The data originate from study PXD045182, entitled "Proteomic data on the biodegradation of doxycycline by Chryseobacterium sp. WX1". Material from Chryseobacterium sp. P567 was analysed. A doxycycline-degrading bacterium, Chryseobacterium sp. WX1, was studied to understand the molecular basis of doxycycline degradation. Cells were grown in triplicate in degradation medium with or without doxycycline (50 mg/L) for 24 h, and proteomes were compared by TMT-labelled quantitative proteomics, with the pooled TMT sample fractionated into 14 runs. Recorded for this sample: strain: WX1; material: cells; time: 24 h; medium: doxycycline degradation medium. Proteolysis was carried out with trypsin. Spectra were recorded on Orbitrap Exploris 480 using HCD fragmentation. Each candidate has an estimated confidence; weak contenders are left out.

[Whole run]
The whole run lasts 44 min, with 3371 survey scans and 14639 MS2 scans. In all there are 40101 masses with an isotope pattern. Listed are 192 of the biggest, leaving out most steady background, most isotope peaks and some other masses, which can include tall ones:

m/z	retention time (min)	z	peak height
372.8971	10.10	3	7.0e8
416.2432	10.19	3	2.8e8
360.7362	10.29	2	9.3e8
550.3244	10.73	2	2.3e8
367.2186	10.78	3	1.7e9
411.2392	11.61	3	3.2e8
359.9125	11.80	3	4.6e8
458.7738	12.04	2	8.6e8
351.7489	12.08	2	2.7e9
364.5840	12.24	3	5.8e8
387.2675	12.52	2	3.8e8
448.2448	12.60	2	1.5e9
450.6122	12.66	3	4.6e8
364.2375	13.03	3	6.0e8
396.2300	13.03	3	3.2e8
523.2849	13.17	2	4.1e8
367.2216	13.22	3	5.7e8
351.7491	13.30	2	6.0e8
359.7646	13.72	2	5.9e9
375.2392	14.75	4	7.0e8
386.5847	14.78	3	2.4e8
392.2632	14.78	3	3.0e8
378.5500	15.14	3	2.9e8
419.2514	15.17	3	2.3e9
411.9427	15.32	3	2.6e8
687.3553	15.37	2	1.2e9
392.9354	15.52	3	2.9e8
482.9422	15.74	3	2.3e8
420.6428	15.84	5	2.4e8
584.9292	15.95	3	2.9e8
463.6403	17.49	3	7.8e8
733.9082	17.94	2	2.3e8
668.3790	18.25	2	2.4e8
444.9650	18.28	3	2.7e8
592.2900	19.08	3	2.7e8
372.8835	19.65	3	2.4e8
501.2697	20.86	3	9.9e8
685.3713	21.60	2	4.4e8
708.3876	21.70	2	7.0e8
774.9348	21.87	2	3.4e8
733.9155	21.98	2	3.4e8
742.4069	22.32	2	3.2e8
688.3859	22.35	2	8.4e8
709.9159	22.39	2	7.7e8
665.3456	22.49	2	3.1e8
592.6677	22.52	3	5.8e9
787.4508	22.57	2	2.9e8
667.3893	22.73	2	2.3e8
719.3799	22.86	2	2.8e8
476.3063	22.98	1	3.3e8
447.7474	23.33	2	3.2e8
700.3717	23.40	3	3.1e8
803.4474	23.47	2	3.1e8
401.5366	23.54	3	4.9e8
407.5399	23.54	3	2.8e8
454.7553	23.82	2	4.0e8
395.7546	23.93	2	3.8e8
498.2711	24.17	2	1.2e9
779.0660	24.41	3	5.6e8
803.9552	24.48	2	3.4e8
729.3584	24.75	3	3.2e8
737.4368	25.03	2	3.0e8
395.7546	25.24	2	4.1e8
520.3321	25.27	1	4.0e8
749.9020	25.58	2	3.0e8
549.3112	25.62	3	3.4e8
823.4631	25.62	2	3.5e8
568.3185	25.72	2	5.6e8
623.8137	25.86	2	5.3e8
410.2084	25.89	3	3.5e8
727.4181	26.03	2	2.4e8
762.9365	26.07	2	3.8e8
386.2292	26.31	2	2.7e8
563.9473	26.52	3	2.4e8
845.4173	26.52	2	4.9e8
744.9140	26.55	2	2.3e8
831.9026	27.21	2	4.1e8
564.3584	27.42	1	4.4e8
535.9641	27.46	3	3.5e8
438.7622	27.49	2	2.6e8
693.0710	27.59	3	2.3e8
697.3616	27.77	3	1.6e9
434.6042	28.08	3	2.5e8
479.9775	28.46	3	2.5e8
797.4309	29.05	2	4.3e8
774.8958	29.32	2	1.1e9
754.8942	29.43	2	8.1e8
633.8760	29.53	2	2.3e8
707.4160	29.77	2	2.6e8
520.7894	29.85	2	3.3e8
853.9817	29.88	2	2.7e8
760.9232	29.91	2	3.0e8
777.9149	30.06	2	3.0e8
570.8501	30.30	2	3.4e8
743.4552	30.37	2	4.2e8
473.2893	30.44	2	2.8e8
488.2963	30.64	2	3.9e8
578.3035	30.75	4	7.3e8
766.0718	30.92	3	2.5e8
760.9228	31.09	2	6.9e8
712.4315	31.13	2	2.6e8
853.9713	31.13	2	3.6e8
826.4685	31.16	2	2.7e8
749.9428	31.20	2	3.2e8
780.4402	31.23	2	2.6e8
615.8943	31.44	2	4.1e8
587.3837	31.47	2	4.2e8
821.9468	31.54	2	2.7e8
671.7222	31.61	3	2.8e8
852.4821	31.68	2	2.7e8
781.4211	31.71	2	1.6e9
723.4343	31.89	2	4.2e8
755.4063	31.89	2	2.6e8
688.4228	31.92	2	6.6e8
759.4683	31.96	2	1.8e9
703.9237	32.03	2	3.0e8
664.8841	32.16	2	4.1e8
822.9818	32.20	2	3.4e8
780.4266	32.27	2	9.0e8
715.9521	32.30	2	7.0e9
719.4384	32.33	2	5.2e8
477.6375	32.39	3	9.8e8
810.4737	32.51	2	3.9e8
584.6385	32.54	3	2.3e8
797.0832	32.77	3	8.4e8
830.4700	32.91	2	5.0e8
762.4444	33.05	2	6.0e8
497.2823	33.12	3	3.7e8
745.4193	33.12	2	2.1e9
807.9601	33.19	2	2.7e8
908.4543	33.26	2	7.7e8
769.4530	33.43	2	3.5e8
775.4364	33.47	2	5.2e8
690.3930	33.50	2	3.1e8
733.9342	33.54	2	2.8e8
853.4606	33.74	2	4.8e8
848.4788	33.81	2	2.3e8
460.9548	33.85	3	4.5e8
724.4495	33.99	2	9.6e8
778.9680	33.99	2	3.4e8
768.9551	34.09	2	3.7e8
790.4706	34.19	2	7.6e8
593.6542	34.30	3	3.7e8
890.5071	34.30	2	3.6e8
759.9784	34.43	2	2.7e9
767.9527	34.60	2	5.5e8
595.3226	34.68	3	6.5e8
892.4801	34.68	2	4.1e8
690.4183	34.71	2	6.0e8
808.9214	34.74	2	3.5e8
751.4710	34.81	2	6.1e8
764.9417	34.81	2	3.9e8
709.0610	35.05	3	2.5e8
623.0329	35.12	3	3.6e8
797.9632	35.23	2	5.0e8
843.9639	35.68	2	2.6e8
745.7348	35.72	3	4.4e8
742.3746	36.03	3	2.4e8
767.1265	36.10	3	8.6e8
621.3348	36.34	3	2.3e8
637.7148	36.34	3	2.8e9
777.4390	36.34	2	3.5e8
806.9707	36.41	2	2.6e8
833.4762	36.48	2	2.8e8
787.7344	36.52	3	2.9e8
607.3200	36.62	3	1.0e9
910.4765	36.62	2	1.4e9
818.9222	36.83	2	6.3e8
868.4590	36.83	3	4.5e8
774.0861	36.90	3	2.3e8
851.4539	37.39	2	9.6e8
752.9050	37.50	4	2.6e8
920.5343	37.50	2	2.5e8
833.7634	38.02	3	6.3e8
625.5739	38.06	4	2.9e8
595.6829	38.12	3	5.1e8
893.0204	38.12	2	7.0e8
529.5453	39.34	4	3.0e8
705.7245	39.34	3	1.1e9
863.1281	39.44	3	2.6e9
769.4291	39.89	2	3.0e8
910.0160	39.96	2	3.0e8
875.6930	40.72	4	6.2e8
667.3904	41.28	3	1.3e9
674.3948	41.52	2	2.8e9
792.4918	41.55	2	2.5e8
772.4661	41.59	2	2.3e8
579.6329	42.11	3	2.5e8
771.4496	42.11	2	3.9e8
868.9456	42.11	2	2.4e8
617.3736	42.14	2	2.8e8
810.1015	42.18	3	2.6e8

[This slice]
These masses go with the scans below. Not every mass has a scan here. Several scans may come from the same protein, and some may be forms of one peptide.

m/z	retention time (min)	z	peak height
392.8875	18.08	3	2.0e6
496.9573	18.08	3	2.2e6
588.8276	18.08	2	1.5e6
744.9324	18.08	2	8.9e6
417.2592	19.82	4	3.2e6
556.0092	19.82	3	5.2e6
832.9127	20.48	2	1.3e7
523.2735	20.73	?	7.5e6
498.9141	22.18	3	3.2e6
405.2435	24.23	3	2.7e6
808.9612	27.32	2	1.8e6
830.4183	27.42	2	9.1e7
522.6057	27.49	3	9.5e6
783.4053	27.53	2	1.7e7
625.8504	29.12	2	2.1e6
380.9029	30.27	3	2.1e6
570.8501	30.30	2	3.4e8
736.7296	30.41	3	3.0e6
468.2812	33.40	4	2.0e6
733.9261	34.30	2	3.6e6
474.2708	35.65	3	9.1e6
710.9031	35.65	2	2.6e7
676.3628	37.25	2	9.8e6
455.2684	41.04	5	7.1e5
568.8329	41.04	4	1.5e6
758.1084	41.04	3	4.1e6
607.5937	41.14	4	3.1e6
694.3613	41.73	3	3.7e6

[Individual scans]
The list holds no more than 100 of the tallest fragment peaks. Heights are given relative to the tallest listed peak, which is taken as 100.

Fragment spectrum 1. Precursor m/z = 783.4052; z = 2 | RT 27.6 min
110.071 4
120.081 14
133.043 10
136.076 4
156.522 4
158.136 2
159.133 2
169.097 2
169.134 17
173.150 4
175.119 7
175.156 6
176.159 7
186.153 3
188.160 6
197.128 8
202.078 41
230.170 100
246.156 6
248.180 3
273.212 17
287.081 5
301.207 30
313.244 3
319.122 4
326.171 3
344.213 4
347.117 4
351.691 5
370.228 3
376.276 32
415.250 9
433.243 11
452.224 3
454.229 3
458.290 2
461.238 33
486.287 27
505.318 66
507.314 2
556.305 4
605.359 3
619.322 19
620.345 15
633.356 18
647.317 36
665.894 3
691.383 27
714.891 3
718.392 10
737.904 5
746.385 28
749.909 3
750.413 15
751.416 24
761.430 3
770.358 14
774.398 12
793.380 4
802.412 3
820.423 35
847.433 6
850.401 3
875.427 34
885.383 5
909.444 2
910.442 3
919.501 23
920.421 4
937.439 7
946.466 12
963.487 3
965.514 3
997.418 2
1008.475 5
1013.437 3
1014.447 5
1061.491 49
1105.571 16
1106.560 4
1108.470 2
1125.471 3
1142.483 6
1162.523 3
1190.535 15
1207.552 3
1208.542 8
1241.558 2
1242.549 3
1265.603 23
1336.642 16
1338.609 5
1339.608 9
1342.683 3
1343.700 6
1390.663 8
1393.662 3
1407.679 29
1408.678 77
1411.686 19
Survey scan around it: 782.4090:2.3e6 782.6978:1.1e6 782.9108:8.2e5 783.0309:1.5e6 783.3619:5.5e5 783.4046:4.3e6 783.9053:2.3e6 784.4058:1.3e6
Matches: {"[+229.1629]-AC[+57.0215]WVEADEK[+229.1629]": "near certain"}
Source protein: Peptide chain release factor 3 (prfC, A0A411DLG4, Chryseobacterium indologenes)
Ion assignments: 376.276 [y1] | 505.318 [y2] | 620.345 [y3] | 691.383 [y4] | 820.423 [y5] | 919.501 [y6] | 1105.571 [y7] | 1265.603 [y8] | 301.207 [b1] | 461.238 [b2] | 647.317 [b3] | 746.385 [b4] | 875.427 [b5] | 946.466 [b6] | 1061.491 [b7] | 1190.535 [b8] | 802.412 [y5-H2O] | 273.212 [a1] | 433.243 [a2] | 619.322 [a3] | 718.392 [a4] | 847.433 [a5] | 774.398 [prec-H2O(2+)] | 319.122 [C[+57.0215]W-CO internal] | 347.117 [C[+57.0215]W internal] | 133.043 [imm(C(cam))] | 230.170 [tag ion]

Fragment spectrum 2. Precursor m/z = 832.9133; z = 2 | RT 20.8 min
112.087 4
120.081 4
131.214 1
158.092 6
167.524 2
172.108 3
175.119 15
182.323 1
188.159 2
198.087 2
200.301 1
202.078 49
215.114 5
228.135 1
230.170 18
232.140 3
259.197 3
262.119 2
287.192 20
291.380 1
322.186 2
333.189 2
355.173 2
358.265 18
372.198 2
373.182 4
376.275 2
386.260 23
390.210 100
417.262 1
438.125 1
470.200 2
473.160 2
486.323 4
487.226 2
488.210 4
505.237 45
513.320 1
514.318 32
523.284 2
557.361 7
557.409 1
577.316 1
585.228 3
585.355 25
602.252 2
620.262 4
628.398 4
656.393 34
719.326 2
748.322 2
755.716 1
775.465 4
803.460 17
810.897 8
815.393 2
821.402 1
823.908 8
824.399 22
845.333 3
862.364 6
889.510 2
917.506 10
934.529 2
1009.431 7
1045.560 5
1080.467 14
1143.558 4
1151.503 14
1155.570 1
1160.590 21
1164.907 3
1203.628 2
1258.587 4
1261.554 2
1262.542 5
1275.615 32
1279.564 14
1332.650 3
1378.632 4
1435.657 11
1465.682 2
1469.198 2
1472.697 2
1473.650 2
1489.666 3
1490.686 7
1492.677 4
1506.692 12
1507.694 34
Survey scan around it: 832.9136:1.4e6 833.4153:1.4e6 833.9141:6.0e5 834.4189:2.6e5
Matches: {"[+229.1629]-GVQAAFNQDN[+0.9840]GTGR": "near certain"}
Source protein: Carboxypeptidase Q (EU348_01100, A0A411DHJ9, Chryseobacterium indologenes)
Ion assignments: 175.119 [y1] | 232.140 [y2] | 333.189 [y3] | 390.210 [y4] | 505.237 [y5] | 620.262 [y6] | 748.322 [y7] | 862.364 [y8] | 1009.431 [y9] | 1080.467 [y10] | 1151.503 [y11] | 1279.564 [y12] | 1378.632 [y13] | 287.192 [b1] | 386.260 [b2] | 514.318 [b3] | 585.355 [b4] | 656.393 [b5] | 803.460 [b6] | 917.506 [b7] | 1045.560 [b8] | 1160.590 [b9] | 1275.615 [b10] | 158.092 [y1-NH3] | 215.114 [y2-NH3] | 372.198 [y4-H2O] | 373.182 [y4-NH3] | 487.226 [y5-H2O] | 488.210 [y5-NH3] | 602.252 [y6-H2O] | 845.333 [y8-NH3] | 1261.554 [y12-H2O] | 1262.542 [y12-NH3] | 1143.558 [b9-NH3] | 1258.587 [b10-NH3] | 1472.697 [b13-H2O] | 259.197 [a1] | 358.265 [a2] | 486.323 [a3] | 557.361 [a4] | 628.398 [a5] | 775.465 [a6] | 889.510 [a7] | 823.908 [prec-H2O(2+)] | 824.399 [prec-NH3(2+)] | 228.135 [VQ internal] | 262.119 [FN internal] | 473.160 [NQDN[+0.9840] internal] | 112.087 [imm(R-NH3)] | 120.081 [imm(F)] | 230.170 [tag ion]

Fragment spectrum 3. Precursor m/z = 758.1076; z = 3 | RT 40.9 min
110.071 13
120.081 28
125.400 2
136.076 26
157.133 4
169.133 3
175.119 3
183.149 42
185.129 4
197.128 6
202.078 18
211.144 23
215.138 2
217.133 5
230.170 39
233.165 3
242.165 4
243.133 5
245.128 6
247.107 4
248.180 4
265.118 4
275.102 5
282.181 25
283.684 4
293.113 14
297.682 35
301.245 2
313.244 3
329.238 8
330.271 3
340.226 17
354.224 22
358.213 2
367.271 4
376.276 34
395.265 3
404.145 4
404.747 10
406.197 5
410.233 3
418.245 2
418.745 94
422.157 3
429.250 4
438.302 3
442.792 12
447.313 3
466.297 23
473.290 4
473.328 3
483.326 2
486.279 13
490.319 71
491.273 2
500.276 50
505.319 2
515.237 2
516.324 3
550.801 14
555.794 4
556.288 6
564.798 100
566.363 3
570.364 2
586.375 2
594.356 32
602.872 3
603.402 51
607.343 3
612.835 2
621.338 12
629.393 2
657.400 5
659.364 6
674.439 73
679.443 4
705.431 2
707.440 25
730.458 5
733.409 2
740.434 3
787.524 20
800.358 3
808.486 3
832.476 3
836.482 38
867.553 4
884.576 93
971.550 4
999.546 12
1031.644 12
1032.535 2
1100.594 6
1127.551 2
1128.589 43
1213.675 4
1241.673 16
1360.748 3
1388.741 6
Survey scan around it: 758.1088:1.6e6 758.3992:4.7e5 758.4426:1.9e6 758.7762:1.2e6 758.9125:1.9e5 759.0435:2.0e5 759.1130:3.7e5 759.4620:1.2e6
Matches: {"[+229.1629]-VHQIEYEIFPIAINK[+229.1629]": "very likely", "[+229.1629]-VHQIEYEIFPLAINK[+229.1629]": "long shot"}
The sequence fits with Ile and with Leu.
Source protein: Phosphoribosylglycinamide formyltransferase (purN, A0A411DLZ7, Chryseobacterium indologenes)
Ion assignments for the leading candidate: 376.276 [y1] | 490.319 [y2] | 603.402 [y3] | 674.439 [y4] | 787.524 [y5] | 884.576 [y6] | 442.792 [y6(2+)] | 1031.644 [y7] | 516.324 [y7(2+)] | 329.238 [b1] | 466.297 [b2] | 594.356 [b3] | 297.682 [b3(2+)] | 707.440 [b4] | 354.224 [b4(2+)] | 836.482 [b5] | 418.745 [b5(2+)] | 999.546 [b6] | 500.276 [b6(2+)] | 1128.589 [b7] | 564.798 [b7(2+)] | 1241.673 [b8] | 621.338 [b8(2+)] | 1388.741 [b9] | 473.290 [y2-NH3] | 586.375 [y3-NH3] | 867.553 [y6-NH3] | 410.233 [b5-NH3(2+)] | 491.273 [b6-H2O(2+)] | 555.794 [b7-H2O(2+)] | 556.288 [b7-NH3(2+)] | 301.245 [a1] | 438.302 [a2] | 566.363 [a3] | 679.443 [a4] | 808.486 [a5] | 971.550 [a6] | 1100.594 [a7] | 1213.675 [a8] | 1360.748 [a9] | 157.133 [IA-CO internal] | 183.149 [PI-CO internal] | 185.129 [IA internal] | 211.144 [PI internal] | 215.138 [IE-CO internal] | 217.133 [FP-CO internal] | 243.133 [IE internal] | 245.128 [FP internal] | 265.118 [EY-CO internal] | 275.102 [EY-H2O internal] | 282.181 [PIA internal] | 293.113 [EY internal] | 358.213 [IFP internal] | 395.265 [PIAI internal] | 404.145 [EYE-H2O internal] | 406.197 [IEY internal] | 422.157 [EYE internal] | 429.250 [FPIA internal] | 110.071 [imm(H)] | 120.081 [imm(F)] | 136.076 [imm(Y)] | 230.170 [tag ion]

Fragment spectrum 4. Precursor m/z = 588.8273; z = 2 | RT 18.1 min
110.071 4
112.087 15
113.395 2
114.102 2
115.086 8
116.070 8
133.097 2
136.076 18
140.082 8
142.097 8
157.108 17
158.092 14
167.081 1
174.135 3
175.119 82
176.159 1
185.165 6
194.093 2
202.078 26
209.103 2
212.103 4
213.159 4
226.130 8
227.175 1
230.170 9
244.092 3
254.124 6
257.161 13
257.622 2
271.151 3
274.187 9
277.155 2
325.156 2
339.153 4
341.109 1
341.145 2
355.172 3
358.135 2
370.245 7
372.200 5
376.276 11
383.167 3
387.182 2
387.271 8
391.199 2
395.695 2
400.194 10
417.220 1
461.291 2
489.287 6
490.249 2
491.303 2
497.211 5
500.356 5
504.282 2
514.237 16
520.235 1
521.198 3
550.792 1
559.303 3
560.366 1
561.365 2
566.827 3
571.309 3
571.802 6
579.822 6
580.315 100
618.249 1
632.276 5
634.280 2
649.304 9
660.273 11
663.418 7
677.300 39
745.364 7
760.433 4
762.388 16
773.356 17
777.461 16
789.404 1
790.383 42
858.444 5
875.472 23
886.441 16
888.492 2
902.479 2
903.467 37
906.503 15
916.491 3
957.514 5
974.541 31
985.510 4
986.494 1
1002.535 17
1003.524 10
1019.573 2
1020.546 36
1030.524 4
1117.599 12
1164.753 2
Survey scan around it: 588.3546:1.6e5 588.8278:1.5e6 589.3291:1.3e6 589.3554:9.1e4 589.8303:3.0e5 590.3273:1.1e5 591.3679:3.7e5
Matches: {"RNENYLLVR": "near certain"}
Source protein: Peptide chain release factor 3 (prfC, A0A411DLG4, Chryseobacterium indologenes)
Ion assignments: 175.119 [y1] | 274.187 [y2] | 387.271 [y3] | 500.356 [y4] | 663.418 [y5] | 777.461 [y6] | 906.503 [y7] | 1020.546 [y8] | 271.151 [b2] | 400.194 [b3] | 514.237 [b4] | 257.622 [b4(2+)] | 677.300 [b5] | 339.153 [b5(2+)] | 790.383 [b6] | 395.695 [b6(2+)] | 903.467 [b7] | 1002.535 [b8] | 157.108 [y1-H2O] | 158.092 [y1-NH3] | 257.161 [y2-NH3] | 370.245 [y3-NH3] | 760.433 [y6-NH3] | 888.492 [y7-H2O] | 1003.524 [y8-NH3] | 254.124 [b2-NH3] | 383.167 [b3-NH3] | 497.211 [b4-NH3] | 660.273 [b5-NH3] | 773.356 [b6-NH3] | 387.182 [b6-NH3(2+)] | 886.441 [b7-NH3] | 985.510 [b8-NH3] | 372.200 [a3] | 649.304 [a5] | 762.388 [a6] | 875.472 [a7] | 974.541 [a8] | 579.822 [prec-H2O(2+)] | 580.315 [prec-NH3(2+)] | 185.165 [LV-CO internal] | 213.159 [LV internal] | 227.175 [LL internal] | 244.092 [NE internal] | 277.155 [YL internal] | 358.135 [NEN internal] | 391.199 [NYL internal] | 504.282 [NYLL internal] | 521.198 [NENY internal] | 112.087 [imm(R-NH3)] | 136.076 [imm(Y)]

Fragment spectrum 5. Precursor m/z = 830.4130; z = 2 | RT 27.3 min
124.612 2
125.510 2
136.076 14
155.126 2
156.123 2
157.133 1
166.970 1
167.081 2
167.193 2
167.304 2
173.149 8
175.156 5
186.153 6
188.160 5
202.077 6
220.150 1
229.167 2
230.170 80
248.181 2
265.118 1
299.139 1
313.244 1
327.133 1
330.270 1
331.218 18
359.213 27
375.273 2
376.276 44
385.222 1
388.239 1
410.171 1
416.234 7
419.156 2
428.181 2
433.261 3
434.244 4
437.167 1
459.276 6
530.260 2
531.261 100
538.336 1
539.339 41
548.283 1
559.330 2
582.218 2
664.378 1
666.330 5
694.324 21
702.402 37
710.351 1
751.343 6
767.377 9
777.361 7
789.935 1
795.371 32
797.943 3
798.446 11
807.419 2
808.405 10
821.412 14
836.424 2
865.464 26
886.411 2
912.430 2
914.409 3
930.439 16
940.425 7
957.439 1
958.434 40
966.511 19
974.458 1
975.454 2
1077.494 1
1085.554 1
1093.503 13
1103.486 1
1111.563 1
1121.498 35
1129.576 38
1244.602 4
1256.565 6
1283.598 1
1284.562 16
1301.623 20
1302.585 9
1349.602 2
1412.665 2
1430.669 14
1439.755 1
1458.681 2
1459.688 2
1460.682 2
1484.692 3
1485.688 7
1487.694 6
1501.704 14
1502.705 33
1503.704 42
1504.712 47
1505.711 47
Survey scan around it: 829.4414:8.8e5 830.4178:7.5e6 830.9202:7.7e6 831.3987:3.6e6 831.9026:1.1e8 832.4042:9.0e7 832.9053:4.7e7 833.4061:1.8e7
Matches: {"[+229.1629]-EGDYTYYYK[+229.1629]": "very likely"}
Source protein: prolyl oligopeptidase (EU348_13480, A0A411DP54, Chryseobacterium indologenes)
Ion assignments: 376.276 [y1] | 539.339 [y2] | 702.402 [y3] | 865.464 [y4] | 966.511 [y5] | 1129.576 [y6] | 1244.602 [y7] | 1301.623 [y8] | 359.213 [b1] | 416.234 [b2] | 531.261 [b3] | 694.324 [b4] | 795.371 [b5] | 958.434 [b6] | 1121.498 [b7] | 1284.562 [b8] | 1111.563 [y6-H2O] | 777.361 [b5-H2O] | 940.425 [b6-H2O] | 1103.486 [b7-H2O] | 331.218 [a1] | 388.239 [a2] | 666.330 [a4] | 767.377 [a5] | 930.439 [a6] | 1093.503 [a7] | 1256.565 [a8] | 821.412 [prec-H2O(2+)] | 265.118 [YT internal] | 299.139 [YY-CO internal] | 327.133 [YY internal] | 410.171 [YTY-H2O internal] | 428.181 [YTY internal] | 437.167 [GDYT internal] | 136.076 [imm(Y)] | 230.170 [tag ion]

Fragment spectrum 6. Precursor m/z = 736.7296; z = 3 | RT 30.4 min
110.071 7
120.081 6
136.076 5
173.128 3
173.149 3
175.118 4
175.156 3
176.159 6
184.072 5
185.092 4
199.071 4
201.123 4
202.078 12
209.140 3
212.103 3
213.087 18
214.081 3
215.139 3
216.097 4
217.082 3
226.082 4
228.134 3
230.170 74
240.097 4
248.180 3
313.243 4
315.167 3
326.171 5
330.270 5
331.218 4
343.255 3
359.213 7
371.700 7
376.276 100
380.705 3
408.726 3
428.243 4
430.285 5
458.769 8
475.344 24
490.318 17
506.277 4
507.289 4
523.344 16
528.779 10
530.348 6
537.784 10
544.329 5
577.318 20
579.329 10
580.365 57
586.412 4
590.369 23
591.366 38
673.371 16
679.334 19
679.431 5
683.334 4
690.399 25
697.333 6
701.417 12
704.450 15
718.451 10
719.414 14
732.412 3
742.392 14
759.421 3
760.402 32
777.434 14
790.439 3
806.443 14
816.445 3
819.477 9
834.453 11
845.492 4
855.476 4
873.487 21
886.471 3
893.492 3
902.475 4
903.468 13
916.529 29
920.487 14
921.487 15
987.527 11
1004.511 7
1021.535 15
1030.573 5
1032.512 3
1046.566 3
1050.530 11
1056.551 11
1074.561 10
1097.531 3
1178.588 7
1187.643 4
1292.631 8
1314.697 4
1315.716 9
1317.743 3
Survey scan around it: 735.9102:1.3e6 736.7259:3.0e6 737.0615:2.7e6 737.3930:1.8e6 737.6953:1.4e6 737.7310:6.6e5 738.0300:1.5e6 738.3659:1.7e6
Matches: {"[+229.1629]-EFALSGSEQNPDITNK[+229.1629]": "very likely"}
Source protein: FAD-binding dehydrogenase (EU348_07765, A0A411DL24, Chryseobacterium indologenes)
Ion assignments: 376.276 [y1] | 490.318 [y2] | 591.366 [y3] | 704.450 [y4] | 819.477 [y5] | 916.529 [y6] | 458.769 [y6(2+)] | 1030.573 [y7] | 359.213 [b1] | 506.277 [b2] | 577.318 [b3] | 690.399 [b4] | 777.434 [b5] | 834.453 [b6] | 921.487 [b7] | 1050.530 [b8] | 1178.588 [b9] | 1292.631 [b10] | 759.421 [b5-H2O] | 816.445 [b6-H2O] | 903.468 [b7-H2O] | 1032.512 [b8-H2O] | 331.218 [a1] | 893.492 [a7] | 326.171 [PDI internal] | 120.081 [imm(F)] | 230.170 [tag ion]

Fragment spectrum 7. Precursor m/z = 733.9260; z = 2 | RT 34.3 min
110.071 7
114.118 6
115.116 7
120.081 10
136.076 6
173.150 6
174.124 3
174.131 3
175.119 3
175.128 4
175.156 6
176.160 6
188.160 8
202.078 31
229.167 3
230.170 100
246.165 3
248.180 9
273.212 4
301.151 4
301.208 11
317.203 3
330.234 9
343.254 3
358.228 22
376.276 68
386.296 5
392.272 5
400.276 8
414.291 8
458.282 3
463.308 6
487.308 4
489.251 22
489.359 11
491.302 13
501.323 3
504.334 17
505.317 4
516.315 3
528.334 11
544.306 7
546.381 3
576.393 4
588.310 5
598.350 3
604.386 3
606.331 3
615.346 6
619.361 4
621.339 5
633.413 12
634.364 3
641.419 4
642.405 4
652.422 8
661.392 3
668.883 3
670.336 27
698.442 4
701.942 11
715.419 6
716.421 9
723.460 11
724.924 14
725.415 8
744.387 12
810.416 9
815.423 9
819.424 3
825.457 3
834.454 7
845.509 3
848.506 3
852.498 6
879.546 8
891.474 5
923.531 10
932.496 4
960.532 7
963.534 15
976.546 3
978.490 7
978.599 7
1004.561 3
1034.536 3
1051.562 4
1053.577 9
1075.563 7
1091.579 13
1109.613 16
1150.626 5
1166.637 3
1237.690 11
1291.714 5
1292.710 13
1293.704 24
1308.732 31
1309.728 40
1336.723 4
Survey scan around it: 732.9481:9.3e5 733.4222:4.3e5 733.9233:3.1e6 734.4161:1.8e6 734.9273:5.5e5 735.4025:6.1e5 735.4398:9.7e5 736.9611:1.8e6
Matches: {"[+229.1629]-QWAEAYLK[+229.1629]": "very likely"}
Source protein: FAD-binding dehydrogenase (EU348_07765, A0A411DL24, Chryseobacterium indologenes)
Ion assignments: 376.276 [y1] | 489.359 [y2] | 652.422 [y3] | 723.460 [y4] | 852.498 [y5] | 923.531 [y6] | 1109.613 [y7] | 358.228 [b1] | 544.306 [b2] | 615.346 [b3] | 744.387 [b4] | 815.423 [b5] | 978.490 [b6] | 1091.579 [b7] | 330.234 [a1] | 516.315 [a2] | 724.924 [prec-H2O(2+)] | 725.415 [prec-NH3(2+)] | 136.076 [imm(Y)] | 230.170 [tag ion]

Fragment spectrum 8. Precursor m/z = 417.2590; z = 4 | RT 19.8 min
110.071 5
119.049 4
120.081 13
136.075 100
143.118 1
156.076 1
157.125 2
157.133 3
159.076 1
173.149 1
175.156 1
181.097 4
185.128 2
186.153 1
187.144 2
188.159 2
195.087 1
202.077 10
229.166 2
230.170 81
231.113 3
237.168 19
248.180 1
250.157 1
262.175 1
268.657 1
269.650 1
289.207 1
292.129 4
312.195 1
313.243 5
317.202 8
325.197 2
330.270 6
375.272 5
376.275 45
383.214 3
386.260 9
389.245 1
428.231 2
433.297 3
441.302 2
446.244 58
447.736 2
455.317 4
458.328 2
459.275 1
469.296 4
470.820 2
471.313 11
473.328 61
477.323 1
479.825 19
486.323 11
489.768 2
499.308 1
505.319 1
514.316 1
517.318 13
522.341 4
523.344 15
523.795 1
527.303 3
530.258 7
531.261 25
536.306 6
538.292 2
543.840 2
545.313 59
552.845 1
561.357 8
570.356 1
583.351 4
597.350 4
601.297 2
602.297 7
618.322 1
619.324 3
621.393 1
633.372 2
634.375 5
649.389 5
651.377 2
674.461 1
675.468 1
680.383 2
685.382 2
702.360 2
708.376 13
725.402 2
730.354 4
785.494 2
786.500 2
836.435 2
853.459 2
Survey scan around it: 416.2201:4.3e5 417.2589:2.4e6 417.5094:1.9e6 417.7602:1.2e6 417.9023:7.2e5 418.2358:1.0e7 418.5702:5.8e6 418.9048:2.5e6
Matches: {"[+229.1629]-SEVYQK[+229.1629]PK[+229.1629]": "near certain"}
Source protein: a variant or close relative of prolyl oligopeptidase (EU348_13480, A0A411DP54, Chryseobacterium indologenes)
Ion assignments: 376.275 [y1] | 473.328 [y2] | 237.168 [y2(2+)] | 479.825 [y4(2+)] | 561.357 [y5(2+)] | 317.202 [b1] | 446.244 [b2] | 545.313 [b3] | 708.376 [b4] | 836.435 [b5] | 597.350 [b6(2+)] | 455.317 [y2-H2O] | 471.313 [y4-NH3(2+)] | 552.845 [y5-NH3(2+)] | 428.231 [b2-H2O] | 527.303 [b3-H2O] | 289.207 [a1] | 517.318 [a3] | 680.383 [a4] | 292.129 [YQ internal] | 458.328 [QK[+229.1629]-CO internal] | 486.323 [QK[+229.1629] internal] | 649.389 [YQK[+229.1629] internal] | 136.075 [imm(Y)] | 230.170 [tag ion]

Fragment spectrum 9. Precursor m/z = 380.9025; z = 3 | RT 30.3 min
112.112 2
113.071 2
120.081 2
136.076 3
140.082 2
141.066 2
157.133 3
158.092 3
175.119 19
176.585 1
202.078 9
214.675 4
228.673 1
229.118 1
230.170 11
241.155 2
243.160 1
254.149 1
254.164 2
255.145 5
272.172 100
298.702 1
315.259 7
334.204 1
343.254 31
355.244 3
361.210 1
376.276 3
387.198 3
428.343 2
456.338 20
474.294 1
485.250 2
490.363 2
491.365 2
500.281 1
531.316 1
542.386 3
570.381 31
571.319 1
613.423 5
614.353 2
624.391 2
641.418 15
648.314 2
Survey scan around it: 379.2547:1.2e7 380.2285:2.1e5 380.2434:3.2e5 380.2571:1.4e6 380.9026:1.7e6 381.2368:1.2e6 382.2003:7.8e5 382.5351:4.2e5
Matches: {"[+229.1629]-IINAIDPR": "near certain"}
Source protein: Bifunctional protein FolD (folD, A0A1N7PNH1, Chryseobacterium gambrini)
Ion assignments: 175.119 [y1] | 272.172 [y2] | 387.198 [y3] | 500.281 [y4] | 571.319 [y5] | 343.254 [b1] | 456.338 [b2] | 570.381 [b3] | 641.418 [b4] | 158.092 [y1-NH3] | 255.145 [y2-NH3] | 624.391 [b4-NH3] | 315.259 [a1] | 428.343 [a2] | 542.386 [a3] | 613.423 [a4] | 229.118 [ID internal] | 230.170 [tag ion]

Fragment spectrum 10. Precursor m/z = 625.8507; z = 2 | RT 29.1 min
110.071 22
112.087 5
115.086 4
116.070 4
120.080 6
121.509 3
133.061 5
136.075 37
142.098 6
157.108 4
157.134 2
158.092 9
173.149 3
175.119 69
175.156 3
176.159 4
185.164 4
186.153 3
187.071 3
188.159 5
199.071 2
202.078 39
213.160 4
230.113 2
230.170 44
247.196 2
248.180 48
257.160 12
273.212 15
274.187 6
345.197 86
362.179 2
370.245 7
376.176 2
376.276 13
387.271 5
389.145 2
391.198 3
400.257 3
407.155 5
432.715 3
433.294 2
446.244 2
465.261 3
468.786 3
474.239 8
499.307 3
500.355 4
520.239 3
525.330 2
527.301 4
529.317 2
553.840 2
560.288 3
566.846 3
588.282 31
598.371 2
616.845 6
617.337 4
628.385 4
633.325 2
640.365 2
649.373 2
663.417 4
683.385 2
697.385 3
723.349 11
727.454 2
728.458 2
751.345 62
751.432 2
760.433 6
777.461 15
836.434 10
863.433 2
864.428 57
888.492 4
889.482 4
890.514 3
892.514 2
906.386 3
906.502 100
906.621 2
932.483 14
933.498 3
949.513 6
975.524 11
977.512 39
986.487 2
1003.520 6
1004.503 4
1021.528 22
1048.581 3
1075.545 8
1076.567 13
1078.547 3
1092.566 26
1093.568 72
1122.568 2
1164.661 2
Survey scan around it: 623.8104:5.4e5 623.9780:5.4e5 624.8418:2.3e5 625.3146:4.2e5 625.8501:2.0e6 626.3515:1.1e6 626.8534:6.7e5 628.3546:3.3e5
Against scan 4, the neutral mass is about 74.05 Da heavier. Recurring here: that scan's y1, y2, y3, y4, y5, y6 and y7. Shifted by that mass: that scan's b2 to 345.197 (b1 here), b3 to 474.239 (b2 here), b4 to 588.282 (b3 here), b5 to 751.345 (b4 here), b6 to 864.428 (b5 here).
Matches: {"[+229.1629]-N[+0.9840]ENYLLVR": "near certain"}
Source protein: Peptide chain release factor 3 (prfC, A0A411DLG4, Chryseobacterium indologenes)
Ion assignments: 175.119 [y1] | 274.187 [y2] | 387.271 [y3] | 500.355 [y4] | 663.417 [y5] | 777.461 [y6] | 906.502 [y7] | 345.197 [b1] | 474.239 [b2] | 588.282 [b3] | 751.345 [b4] | 864.428 [b5] | 977.512 [b6] | 157.108 [y1-H2O] | 158.092 [y1-NH3] | 257.160 [y2-NH3] | 370.245 [y3-NH3] | 760.433 [y6-NH3] | 888.492 [y7-H2O] | 889.482 [y7-NH3] | 446.244 [a2] | 560.288 [a3] | 723.349 [a4] | 836.434 [a5] | 949.513 [a6] | 616.845 [prec-H2O(2+)] | 617.337 [prec-NH3(2+)] | 185.164 [LV-CO internal] | 213.160 [LV internal] | 389.145 [ENY-H2O internal] | 391.198 [NYL internal] | 407.155 [ENY internal] | 520.239 [ENYL internal] | 112.087 [imm(R-NH3)] | 136.075 [imm(Y)] | 230.170 [tag ion]

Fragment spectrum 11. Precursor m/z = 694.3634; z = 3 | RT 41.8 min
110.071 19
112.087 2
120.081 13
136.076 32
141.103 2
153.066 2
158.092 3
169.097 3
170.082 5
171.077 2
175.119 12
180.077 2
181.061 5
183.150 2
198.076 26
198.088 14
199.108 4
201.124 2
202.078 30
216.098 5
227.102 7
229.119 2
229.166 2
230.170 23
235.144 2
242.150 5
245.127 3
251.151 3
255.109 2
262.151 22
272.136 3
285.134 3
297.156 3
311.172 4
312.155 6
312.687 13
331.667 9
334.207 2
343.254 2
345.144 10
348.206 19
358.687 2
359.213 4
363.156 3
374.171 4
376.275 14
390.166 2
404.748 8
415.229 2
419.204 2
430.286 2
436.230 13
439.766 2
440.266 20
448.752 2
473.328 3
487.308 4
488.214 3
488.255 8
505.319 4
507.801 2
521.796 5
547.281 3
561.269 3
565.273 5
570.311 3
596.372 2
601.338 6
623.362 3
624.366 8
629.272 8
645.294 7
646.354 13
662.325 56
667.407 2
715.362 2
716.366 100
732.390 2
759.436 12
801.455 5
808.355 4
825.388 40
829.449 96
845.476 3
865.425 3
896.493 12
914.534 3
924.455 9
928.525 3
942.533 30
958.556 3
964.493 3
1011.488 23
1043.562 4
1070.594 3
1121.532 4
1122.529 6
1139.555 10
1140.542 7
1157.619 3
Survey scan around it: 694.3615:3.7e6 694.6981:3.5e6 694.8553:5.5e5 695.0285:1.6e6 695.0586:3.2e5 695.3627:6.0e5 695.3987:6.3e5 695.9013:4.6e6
Matches: {"[+229.1629]-EELDLIQSVYPEFNR": "near certain"}
Source protein: Peptide chain release factor 3 (prfC, A0A411DLG4, Chryseobacterium indologenes)
Ion assignments: 175.119 [y1] | 436.230 [y3] | 565.273 [y4] | 662.325 [y5] | 331.667 [y5(2+)] | 825.388 [y6] | 924.455 [y7] | 1011.488 [y8] | 1139.555 [y9] | 359.213 [b1] | 488.255 [b2] | 601.338 [b3] | 716.366 [b4] | 829.449 [b5] | 942.533 [b6] | 1070.594 [b7] | 1157.619 [b8] | 158.092 [y1-NH3] | 272.136 [y2-NH3] | 419.204 [y3-NH3] | 645.294 [y5-NH3] | 808.355 [y6-NH3] | 1121.532 [y9-H2O] | 1122.529 [y9-NH3] | 561.269 [y9-H2O(2+)] | 801.455 [a5] | 914.534 [a6] | 198.088 [QS-H2O internal] | 199.108 [PE-CO internal] | 201.124 [LD-CO internal] | 216.098 [QS internal] | 227.102 [PE internal] | 229.119 [LD internal] | 242.150 [IQ internal] | 374.171 [PEF internal] | 390.166 [YPE internal] | 488.214 [PEFN internal] | 112.087 [imm(R-NH3)] | 120.081 [imm(F)] | 136.076 [imm(Y)] | 230.170 [tag ion]

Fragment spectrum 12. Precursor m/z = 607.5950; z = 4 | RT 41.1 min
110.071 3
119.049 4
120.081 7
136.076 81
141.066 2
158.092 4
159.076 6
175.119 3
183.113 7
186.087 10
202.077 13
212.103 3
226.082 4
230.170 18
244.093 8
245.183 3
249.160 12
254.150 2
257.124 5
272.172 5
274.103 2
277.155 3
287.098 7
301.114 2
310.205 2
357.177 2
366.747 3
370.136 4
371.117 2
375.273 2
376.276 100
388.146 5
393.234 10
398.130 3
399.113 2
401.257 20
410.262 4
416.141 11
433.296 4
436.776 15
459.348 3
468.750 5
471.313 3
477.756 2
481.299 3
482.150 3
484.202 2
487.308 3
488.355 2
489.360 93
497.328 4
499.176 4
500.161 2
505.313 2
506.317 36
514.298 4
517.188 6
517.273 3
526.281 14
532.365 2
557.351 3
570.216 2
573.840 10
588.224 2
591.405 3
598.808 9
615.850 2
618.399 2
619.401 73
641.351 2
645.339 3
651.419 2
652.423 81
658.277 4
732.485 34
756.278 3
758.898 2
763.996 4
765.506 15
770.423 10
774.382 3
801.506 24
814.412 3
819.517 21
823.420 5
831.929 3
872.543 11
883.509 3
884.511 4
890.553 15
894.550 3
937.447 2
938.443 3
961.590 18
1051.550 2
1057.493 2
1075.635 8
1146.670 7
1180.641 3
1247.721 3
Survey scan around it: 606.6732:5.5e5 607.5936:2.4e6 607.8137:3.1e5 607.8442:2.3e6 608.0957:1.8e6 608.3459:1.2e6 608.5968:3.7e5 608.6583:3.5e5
Matches: {"[+229.1629]-YLIISAANATN[+0.9840]GNELYIK[+229.1629]": "likely", "[+229.1629]-YLIISAANATNGN[+0.9840]ELYIK[+229.1629]": "long shot"}
Source protein: prolyl oligopeptidase (EU348_13480, A0A411DP54, Chryseobacterium indologenes)
Ion assignments for the leading candidate: 376.276 [y1] | 489.360 [y2] | 245.183 [y2(2+)] | 652.423 [y3] | 765.506 [y4] | 894.550 [y5] | 1180.641 [y8] | 641.351 [y9(2+)] | 393.234 [b1] | 506.317 [b2] | 619.401 [b3] | 732.485 [b4] | 819.517 [b5] | 890.553 [b6] | 961.590 [b7] | 1075.635 [b8] | 1146.670 [b9] | 1247.721 [b10] | 801.506 [b5-H2O] | 872.543 [b6-H2O] | 591.405 [a3] | 141.066 [SA-H2O internal] | 158.092 [AN-CO internal] | 159.076 [SA internal] | 186.087 [AN internal] | 226.082 [NE-H2O internal] | 244.093 [NE internal] | 249.160 [LY-CO internal] | 257.124 [AAN internal] | 274.103 [TN[+0.9840]G internal] | 277.155 [LY internal] | 287.098 [N[+0.9840]GN internal] | 301.114 [GNE internal] | 357.177 [NEL internal] | 388.146 [TN[+0.9840]GN internal] | 416.141 [N[+0.9840]GNE internal] | 136.076 [imm(Y)] | 230.170 [tag ion]

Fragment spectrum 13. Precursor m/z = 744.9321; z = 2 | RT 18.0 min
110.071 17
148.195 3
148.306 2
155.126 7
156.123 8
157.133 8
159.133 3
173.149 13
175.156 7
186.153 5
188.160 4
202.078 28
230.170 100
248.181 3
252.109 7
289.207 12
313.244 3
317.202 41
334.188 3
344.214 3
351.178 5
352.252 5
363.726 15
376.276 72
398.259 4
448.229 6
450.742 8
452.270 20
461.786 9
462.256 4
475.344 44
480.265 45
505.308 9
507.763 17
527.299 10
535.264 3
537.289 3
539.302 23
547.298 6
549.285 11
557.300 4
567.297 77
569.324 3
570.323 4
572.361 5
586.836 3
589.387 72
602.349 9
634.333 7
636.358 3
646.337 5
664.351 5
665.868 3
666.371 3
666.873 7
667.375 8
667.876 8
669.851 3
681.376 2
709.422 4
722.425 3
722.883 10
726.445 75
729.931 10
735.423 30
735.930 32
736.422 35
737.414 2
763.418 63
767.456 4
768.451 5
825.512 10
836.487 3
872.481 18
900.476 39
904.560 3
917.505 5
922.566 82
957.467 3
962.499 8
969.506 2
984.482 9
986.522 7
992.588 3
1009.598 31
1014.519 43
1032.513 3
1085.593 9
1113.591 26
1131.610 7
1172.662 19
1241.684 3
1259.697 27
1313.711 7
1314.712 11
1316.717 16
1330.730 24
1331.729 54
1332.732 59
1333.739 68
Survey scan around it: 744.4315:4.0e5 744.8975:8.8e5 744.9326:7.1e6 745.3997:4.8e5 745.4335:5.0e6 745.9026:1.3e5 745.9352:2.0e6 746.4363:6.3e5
Matches: {"[+229.1629]-SYSPVHNVK[+229.1629]": "near certain"}
Source protein: prolyl oligopeptidase (EU348_13480, A0A411DP54, Chryseobacterium indologenes)
Ion assignments: 376.276 [y1] | 475.344 [y2] | 589.387 [y3] | 726.445 [y4] | 363.726 [y4(2+)] | 825.512 [y5] | 922.566 [y6] | 461.786 [y6(2+)] | 1009.598 [y7] | 505.308 [y7(2+)] | 1172.662 [y8] | 586.836 [y8(2+)] | 317.202 [b1] | 480.265 [b2] | 567.297 [b3] | 664.351 [b4] | 763.418 [b5] | 900.476 [b6] | 450.742 [b6(2+)] | 1014.519 [b7] | 507.763 [b7(2+)] | 1113.591 [b8] | 557.300 [b8(2+)] | 572.361 [y3-NH3] | 709.422 [y4-NH3] | 462.256 [b2-H2O] | 549.285 [b3-H2O] | 646.337 [b4-H2O] | 289.207 [a1] | 452.270 [a2] | 539.302 [a3] | 636.358 [a4] | 735.423 [a5] | 872.481 [a6] | 986.522 [a7] | 1085.593 [a8] | 735.930 [prec-H2O(2+)] | 736.422 [prec-NH3(2+)] | 252.109 [HN internal] | 334.188 [PVH internal] | 351.178 [VHN internal] | 448.229 [PVHN internal] | 547.298 [PVHNV internal] | 110.071 [imm(H)] | 230.170 [tag ion]

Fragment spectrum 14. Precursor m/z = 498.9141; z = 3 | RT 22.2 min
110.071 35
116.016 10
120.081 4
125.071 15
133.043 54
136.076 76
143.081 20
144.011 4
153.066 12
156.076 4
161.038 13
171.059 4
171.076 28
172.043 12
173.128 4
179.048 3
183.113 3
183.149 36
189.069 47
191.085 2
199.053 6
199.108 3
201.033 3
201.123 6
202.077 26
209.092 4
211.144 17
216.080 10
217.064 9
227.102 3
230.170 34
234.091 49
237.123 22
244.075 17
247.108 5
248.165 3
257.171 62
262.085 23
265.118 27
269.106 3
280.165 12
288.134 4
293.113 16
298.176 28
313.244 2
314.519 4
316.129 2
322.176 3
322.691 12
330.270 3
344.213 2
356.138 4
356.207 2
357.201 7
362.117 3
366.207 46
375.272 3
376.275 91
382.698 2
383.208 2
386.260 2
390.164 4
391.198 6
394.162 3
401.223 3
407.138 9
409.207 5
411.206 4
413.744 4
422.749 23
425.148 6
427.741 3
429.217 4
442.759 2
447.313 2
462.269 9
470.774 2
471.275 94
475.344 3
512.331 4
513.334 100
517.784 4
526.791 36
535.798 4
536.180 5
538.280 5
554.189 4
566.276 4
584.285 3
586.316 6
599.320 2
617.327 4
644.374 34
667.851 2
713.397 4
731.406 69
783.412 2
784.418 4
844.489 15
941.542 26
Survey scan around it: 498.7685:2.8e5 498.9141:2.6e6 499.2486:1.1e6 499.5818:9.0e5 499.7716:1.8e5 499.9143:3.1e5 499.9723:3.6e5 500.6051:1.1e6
Matches: {"C[+57.0215]TYEPLSMHK[+229.1629]": "near certain"}
Source protein: Peptide chain release factor 3 (prfC, A0A411DLG4, Chryseobacterium indologenes)
Ion assignments: 376.275 [y1] | 513.334 [y2] | 257.171 [y2(2+)] | 644.374 [y3] | 322.691 [y3(2+)] | 731.406 [y4] | 366.207 [y4(2+)] | 844.489 [y5] | 422.749 [y5(2+)] | 941.542 [y6] | 471.275 [y6(2+)] | 535.798 [y7(2+)] | 617.327 [y8(2+)] | 667.851 [y9(2+)] | 262.085 [b2] | 425.148 [b3] | 554.189 [b4] | 713.397 [y4-H2O] | 357.201 [y4-H2O(2+)] | 413.744 [y5-H2O(2+)] | 462.269 [y6-H2O(2+)] | 526.791 [y7-H2O(2+)] | 244.075 [b2-H2O] | 407.138 [b3-H2O] | 536.180 [b4-H2O] | 133.043 [a1] | 234.091 [a2] | 173.128 [LS-CO internal] | 183.113 [LS-H2O internal] | 183.149 [PL-CO internal] | 199.108 [EP-CO internal] | 201.123 [LS internal] | 209.092 [EP-H2O internal] | 211.144 [PL internal] | 227.102 [EP internal] | 237.123 [TY-CO internal] | 247.108 [TY-H2O internal] | 265.118 [TY internal] | 269.106 [MH internal] | 280.165 [PLS-H2O internal] | 293.113 [YE internal] | 298.176 [PLS internal] | 356.138 [SMH internal] | 390.164 [YEP internal] | 394.162 [TYE internal] | 429.217 [PLSM internal] | 566.276 [PLSMH internal] | 110.071 [imm(H)] | 136.076 [imm(Y)] | 230.170 [tag ion]

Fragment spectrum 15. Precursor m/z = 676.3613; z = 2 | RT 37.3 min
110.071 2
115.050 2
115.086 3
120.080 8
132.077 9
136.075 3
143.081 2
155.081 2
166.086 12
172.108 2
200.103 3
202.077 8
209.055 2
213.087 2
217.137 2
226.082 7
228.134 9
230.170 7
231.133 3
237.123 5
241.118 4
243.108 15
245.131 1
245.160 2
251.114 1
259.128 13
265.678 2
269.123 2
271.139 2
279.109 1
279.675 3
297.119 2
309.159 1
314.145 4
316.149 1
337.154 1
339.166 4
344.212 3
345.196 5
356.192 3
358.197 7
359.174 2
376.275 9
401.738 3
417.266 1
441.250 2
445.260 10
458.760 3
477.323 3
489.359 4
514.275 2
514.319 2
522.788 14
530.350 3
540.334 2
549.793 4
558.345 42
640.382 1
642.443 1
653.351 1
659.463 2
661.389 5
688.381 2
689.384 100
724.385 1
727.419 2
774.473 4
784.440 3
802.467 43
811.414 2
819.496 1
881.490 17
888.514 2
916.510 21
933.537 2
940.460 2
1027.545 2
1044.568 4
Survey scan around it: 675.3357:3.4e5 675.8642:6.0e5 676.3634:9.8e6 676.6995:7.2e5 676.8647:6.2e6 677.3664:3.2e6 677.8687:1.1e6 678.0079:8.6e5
Matches: {"[+229.1629]-NTLMINQAAF": "toss-up", "[+229.1629]-NTLMLNQAAF": "toss-up"}
The sequence fits with Ile and with Leu.
Source protein: DUF3078 domain-containing protein (EG352_15645, A0AAD0Z1H8, Chryseobacterium indologenes)
Ion assignments for the leading candidate: 166.086 [y1] | 237.123 [y2] | 344.212 [b1] | 445.260 [b2] | 558.345 [b3] | 689.384 [b4] | 802.467 [b5] | 916.510 [b6] | 1044.568 [b7] | 540.334 [b3-H2O] | 1027.545 [b7-NH3] | 417.266 [a2] | 530.350 [a3] | 661.389 [a4] | 774.473 [a5] | 888.514 [a6] | 115.086 [AA-CO internal] | 143.081 [AA internal] | 172.108 [QA-CO internal] | 200.103 [QA internal] | 217.137 [LM-CO internal] | 228.134 [IN internal] | 243.108 [NQ internal] | 245.131 [LM internal] | 271.139 [QAA internal] | 314.145 [NQA internal] | 356.192 [INQ internal] | 359.174 [MIN internal] | 120.080 [imm(F)] | 230.170 [tag ion]

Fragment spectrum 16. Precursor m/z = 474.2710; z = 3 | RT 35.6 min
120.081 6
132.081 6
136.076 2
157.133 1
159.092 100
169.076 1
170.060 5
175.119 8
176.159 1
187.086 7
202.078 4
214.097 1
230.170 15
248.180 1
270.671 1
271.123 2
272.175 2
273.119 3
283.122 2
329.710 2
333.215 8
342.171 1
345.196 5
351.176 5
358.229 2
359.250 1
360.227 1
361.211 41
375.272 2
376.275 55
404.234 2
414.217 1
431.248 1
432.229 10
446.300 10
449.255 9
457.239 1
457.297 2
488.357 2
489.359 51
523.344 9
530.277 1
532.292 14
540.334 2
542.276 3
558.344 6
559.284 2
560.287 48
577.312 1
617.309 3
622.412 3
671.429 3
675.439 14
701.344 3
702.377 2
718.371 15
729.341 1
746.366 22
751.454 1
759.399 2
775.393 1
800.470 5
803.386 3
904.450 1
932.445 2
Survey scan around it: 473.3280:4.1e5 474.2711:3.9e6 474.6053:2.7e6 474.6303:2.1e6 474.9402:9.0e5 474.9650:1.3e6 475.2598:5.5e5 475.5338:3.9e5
Matches: {"[+229.1629]-DSQWWIK[+229.1629]": "near certain"}
Source protein: a variant or close relative of DUF3078 domain-containing protein (EG352_15645, A0AAD0Z1H8, Chryseobacterium indologenes)
Ion assignments: 376.275 [y1] | 489.359 [y2] | 675.439 [y3] | 345.196 [b1] | 432.229 [b2] | 560.287 [b3] | 746.366 [b4] | 932.445 [b5] | 359.250 [y1-NH3] | 329.710 [y3-NH3(2+)] | 414.217 [b2-H2O] | 542.276 [b3-H2O] | 729.341 [b4-NH3] | 404.234 [a2] | 532.292 [a3] | 718.371 [a4] | 904.450 [a5] | 159.092 [imm(W)] | 230.170 [tag ion]

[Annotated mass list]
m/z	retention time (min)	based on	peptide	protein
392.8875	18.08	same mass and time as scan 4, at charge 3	RNENYLLVR	prfC
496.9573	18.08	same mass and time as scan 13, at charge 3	[+229.1629]-SYSPVHNVK[+229.1629]	prolyl oligopeptidase (A0A411DP54)
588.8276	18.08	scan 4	RNENYLLVR	prfC
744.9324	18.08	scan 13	[+229.1629]-SYSPVHNVK[+229.1629]	prolyl oligopeptidase (A0A411DP54)
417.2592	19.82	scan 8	[+229.1629]-SEVYQK[+229.1629]PK[+229.1629]	a variant or close relative of prolyl oligopeptidase (A0A411DP54)
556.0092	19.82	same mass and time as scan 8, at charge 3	[+229.1629]-SEVYQK[+229.1629]PK[+229.1629]	a variant or close relative of prolyl oligopeptidase (A0A411DP54)
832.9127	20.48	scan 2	[+229.1629]-GVQAAFNQDN[+0.9840]GTGR	Carboxypeptidase Q (A0A411DHJ9)
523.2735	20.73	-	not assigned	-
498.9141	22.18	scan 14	C[+57.0215]TYEPLSMHK[+229.1629]	prfC
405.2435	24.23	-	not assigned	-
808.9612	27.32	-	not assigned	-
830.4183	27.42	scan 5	[+229.1629]-EGDYTYYYK[+229.1629]	prolyl oligopeptidase (A0A411DP54)
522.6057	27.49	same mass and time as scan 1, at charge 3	[+229.1629]-AC[+57.0215]WVEADEK[+229.1629]	prfC
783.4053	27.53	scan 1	[+229.1629]-AC[+57.0215]WVEADEK[+229.1629]	prfC
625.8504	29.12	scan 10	[+229.1629]-N[+0.9840]ENYLLVR	prfC
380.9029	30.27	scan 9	[+229.1629]-IINAIDPR	folD
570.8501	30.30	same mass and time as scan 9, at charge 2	[+229.1629]-IINAIDPR	folD
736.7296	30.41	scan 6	[+229.1629]-EFALSGSEQNPDITNK[+229.1629]	FAD-binding dehydrogenase (A0A411DL24)
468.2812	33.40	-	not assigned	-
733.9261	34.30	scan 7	[+229.1629]-QWAEAYLK[+229.1629]	FAD-binding dehydrogenase (A0A411DL24)
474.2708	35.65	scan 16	[+229.1629]-DSQWWIK[+229.1629]	a variant or close relative of DUF3078 domain-containing protein (A0AAD0Z1H8)
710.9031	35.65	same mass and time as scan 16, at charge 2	[+229.1629]-DSQWWIK[+229.1629]	a variant or close relative of DUF3078 domain-containing protein (A0AAD0Z1H8)
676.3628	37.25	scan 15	[+229.1629]-NTLMINQAAF (I or L uncertain)	DUF3078 domain-containing protein (A0AAD0Z1H8)
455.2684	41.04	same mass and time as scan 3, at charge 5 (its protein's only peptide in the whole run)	[+229.1629]-VHQIEYEIFPIAINK[+229.1629]	purN (rests on one peptide)
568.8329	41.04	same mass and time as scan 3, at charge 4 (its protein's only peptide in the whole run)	[+229.1629]-VHQIEYEIFPIAINK[+229.1629]	purN (rests on one peptide)
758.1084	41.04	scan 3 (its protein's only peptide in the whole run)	[+229.1629]-VHQIEYEIFPIAINK[+229.1629]	purN (rests on one peptide)
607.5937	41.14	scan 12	[+229.1629]-YLIISAANATN[+0.9840]GNELYIK[+229.1629] (uncertain)	prolyl oligopeptidase (A0A411DP54)
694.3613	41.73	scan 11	[+229.1629]-EELDLIQSVYPEFNR	prfC

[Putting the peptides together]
- Scans 1, 4, 10, 11 and 14: 5 peptides of Peptide chain release factor 3 (prfC, A0A411DLG4, Chryseobacterium indologenes). These scans cover residues 227-241, 325-333 and 459-477 of its 531 residues.
- Scans 5, 8, 12 and 13: 4 peptides of prolyl oligopeptidase (EU348_13480, A0A411DP54, Chryseobacterium indologenes) or of its close relatives.
- Scans 6 and 7: 2 peptides of FAD-binding dehydrogenase (EU348_07765, A0A411DL24, Chryseobacterium indologenes). These scans cover residues 94-101 and 353-368 of its 552 residues.
- Scans 15 and 16: 2 peptides of DUF3078 domain-containing protein (EG352_15645, A0AAD0Z1H8, Chryseobacterium indologenes) or of its close relatives.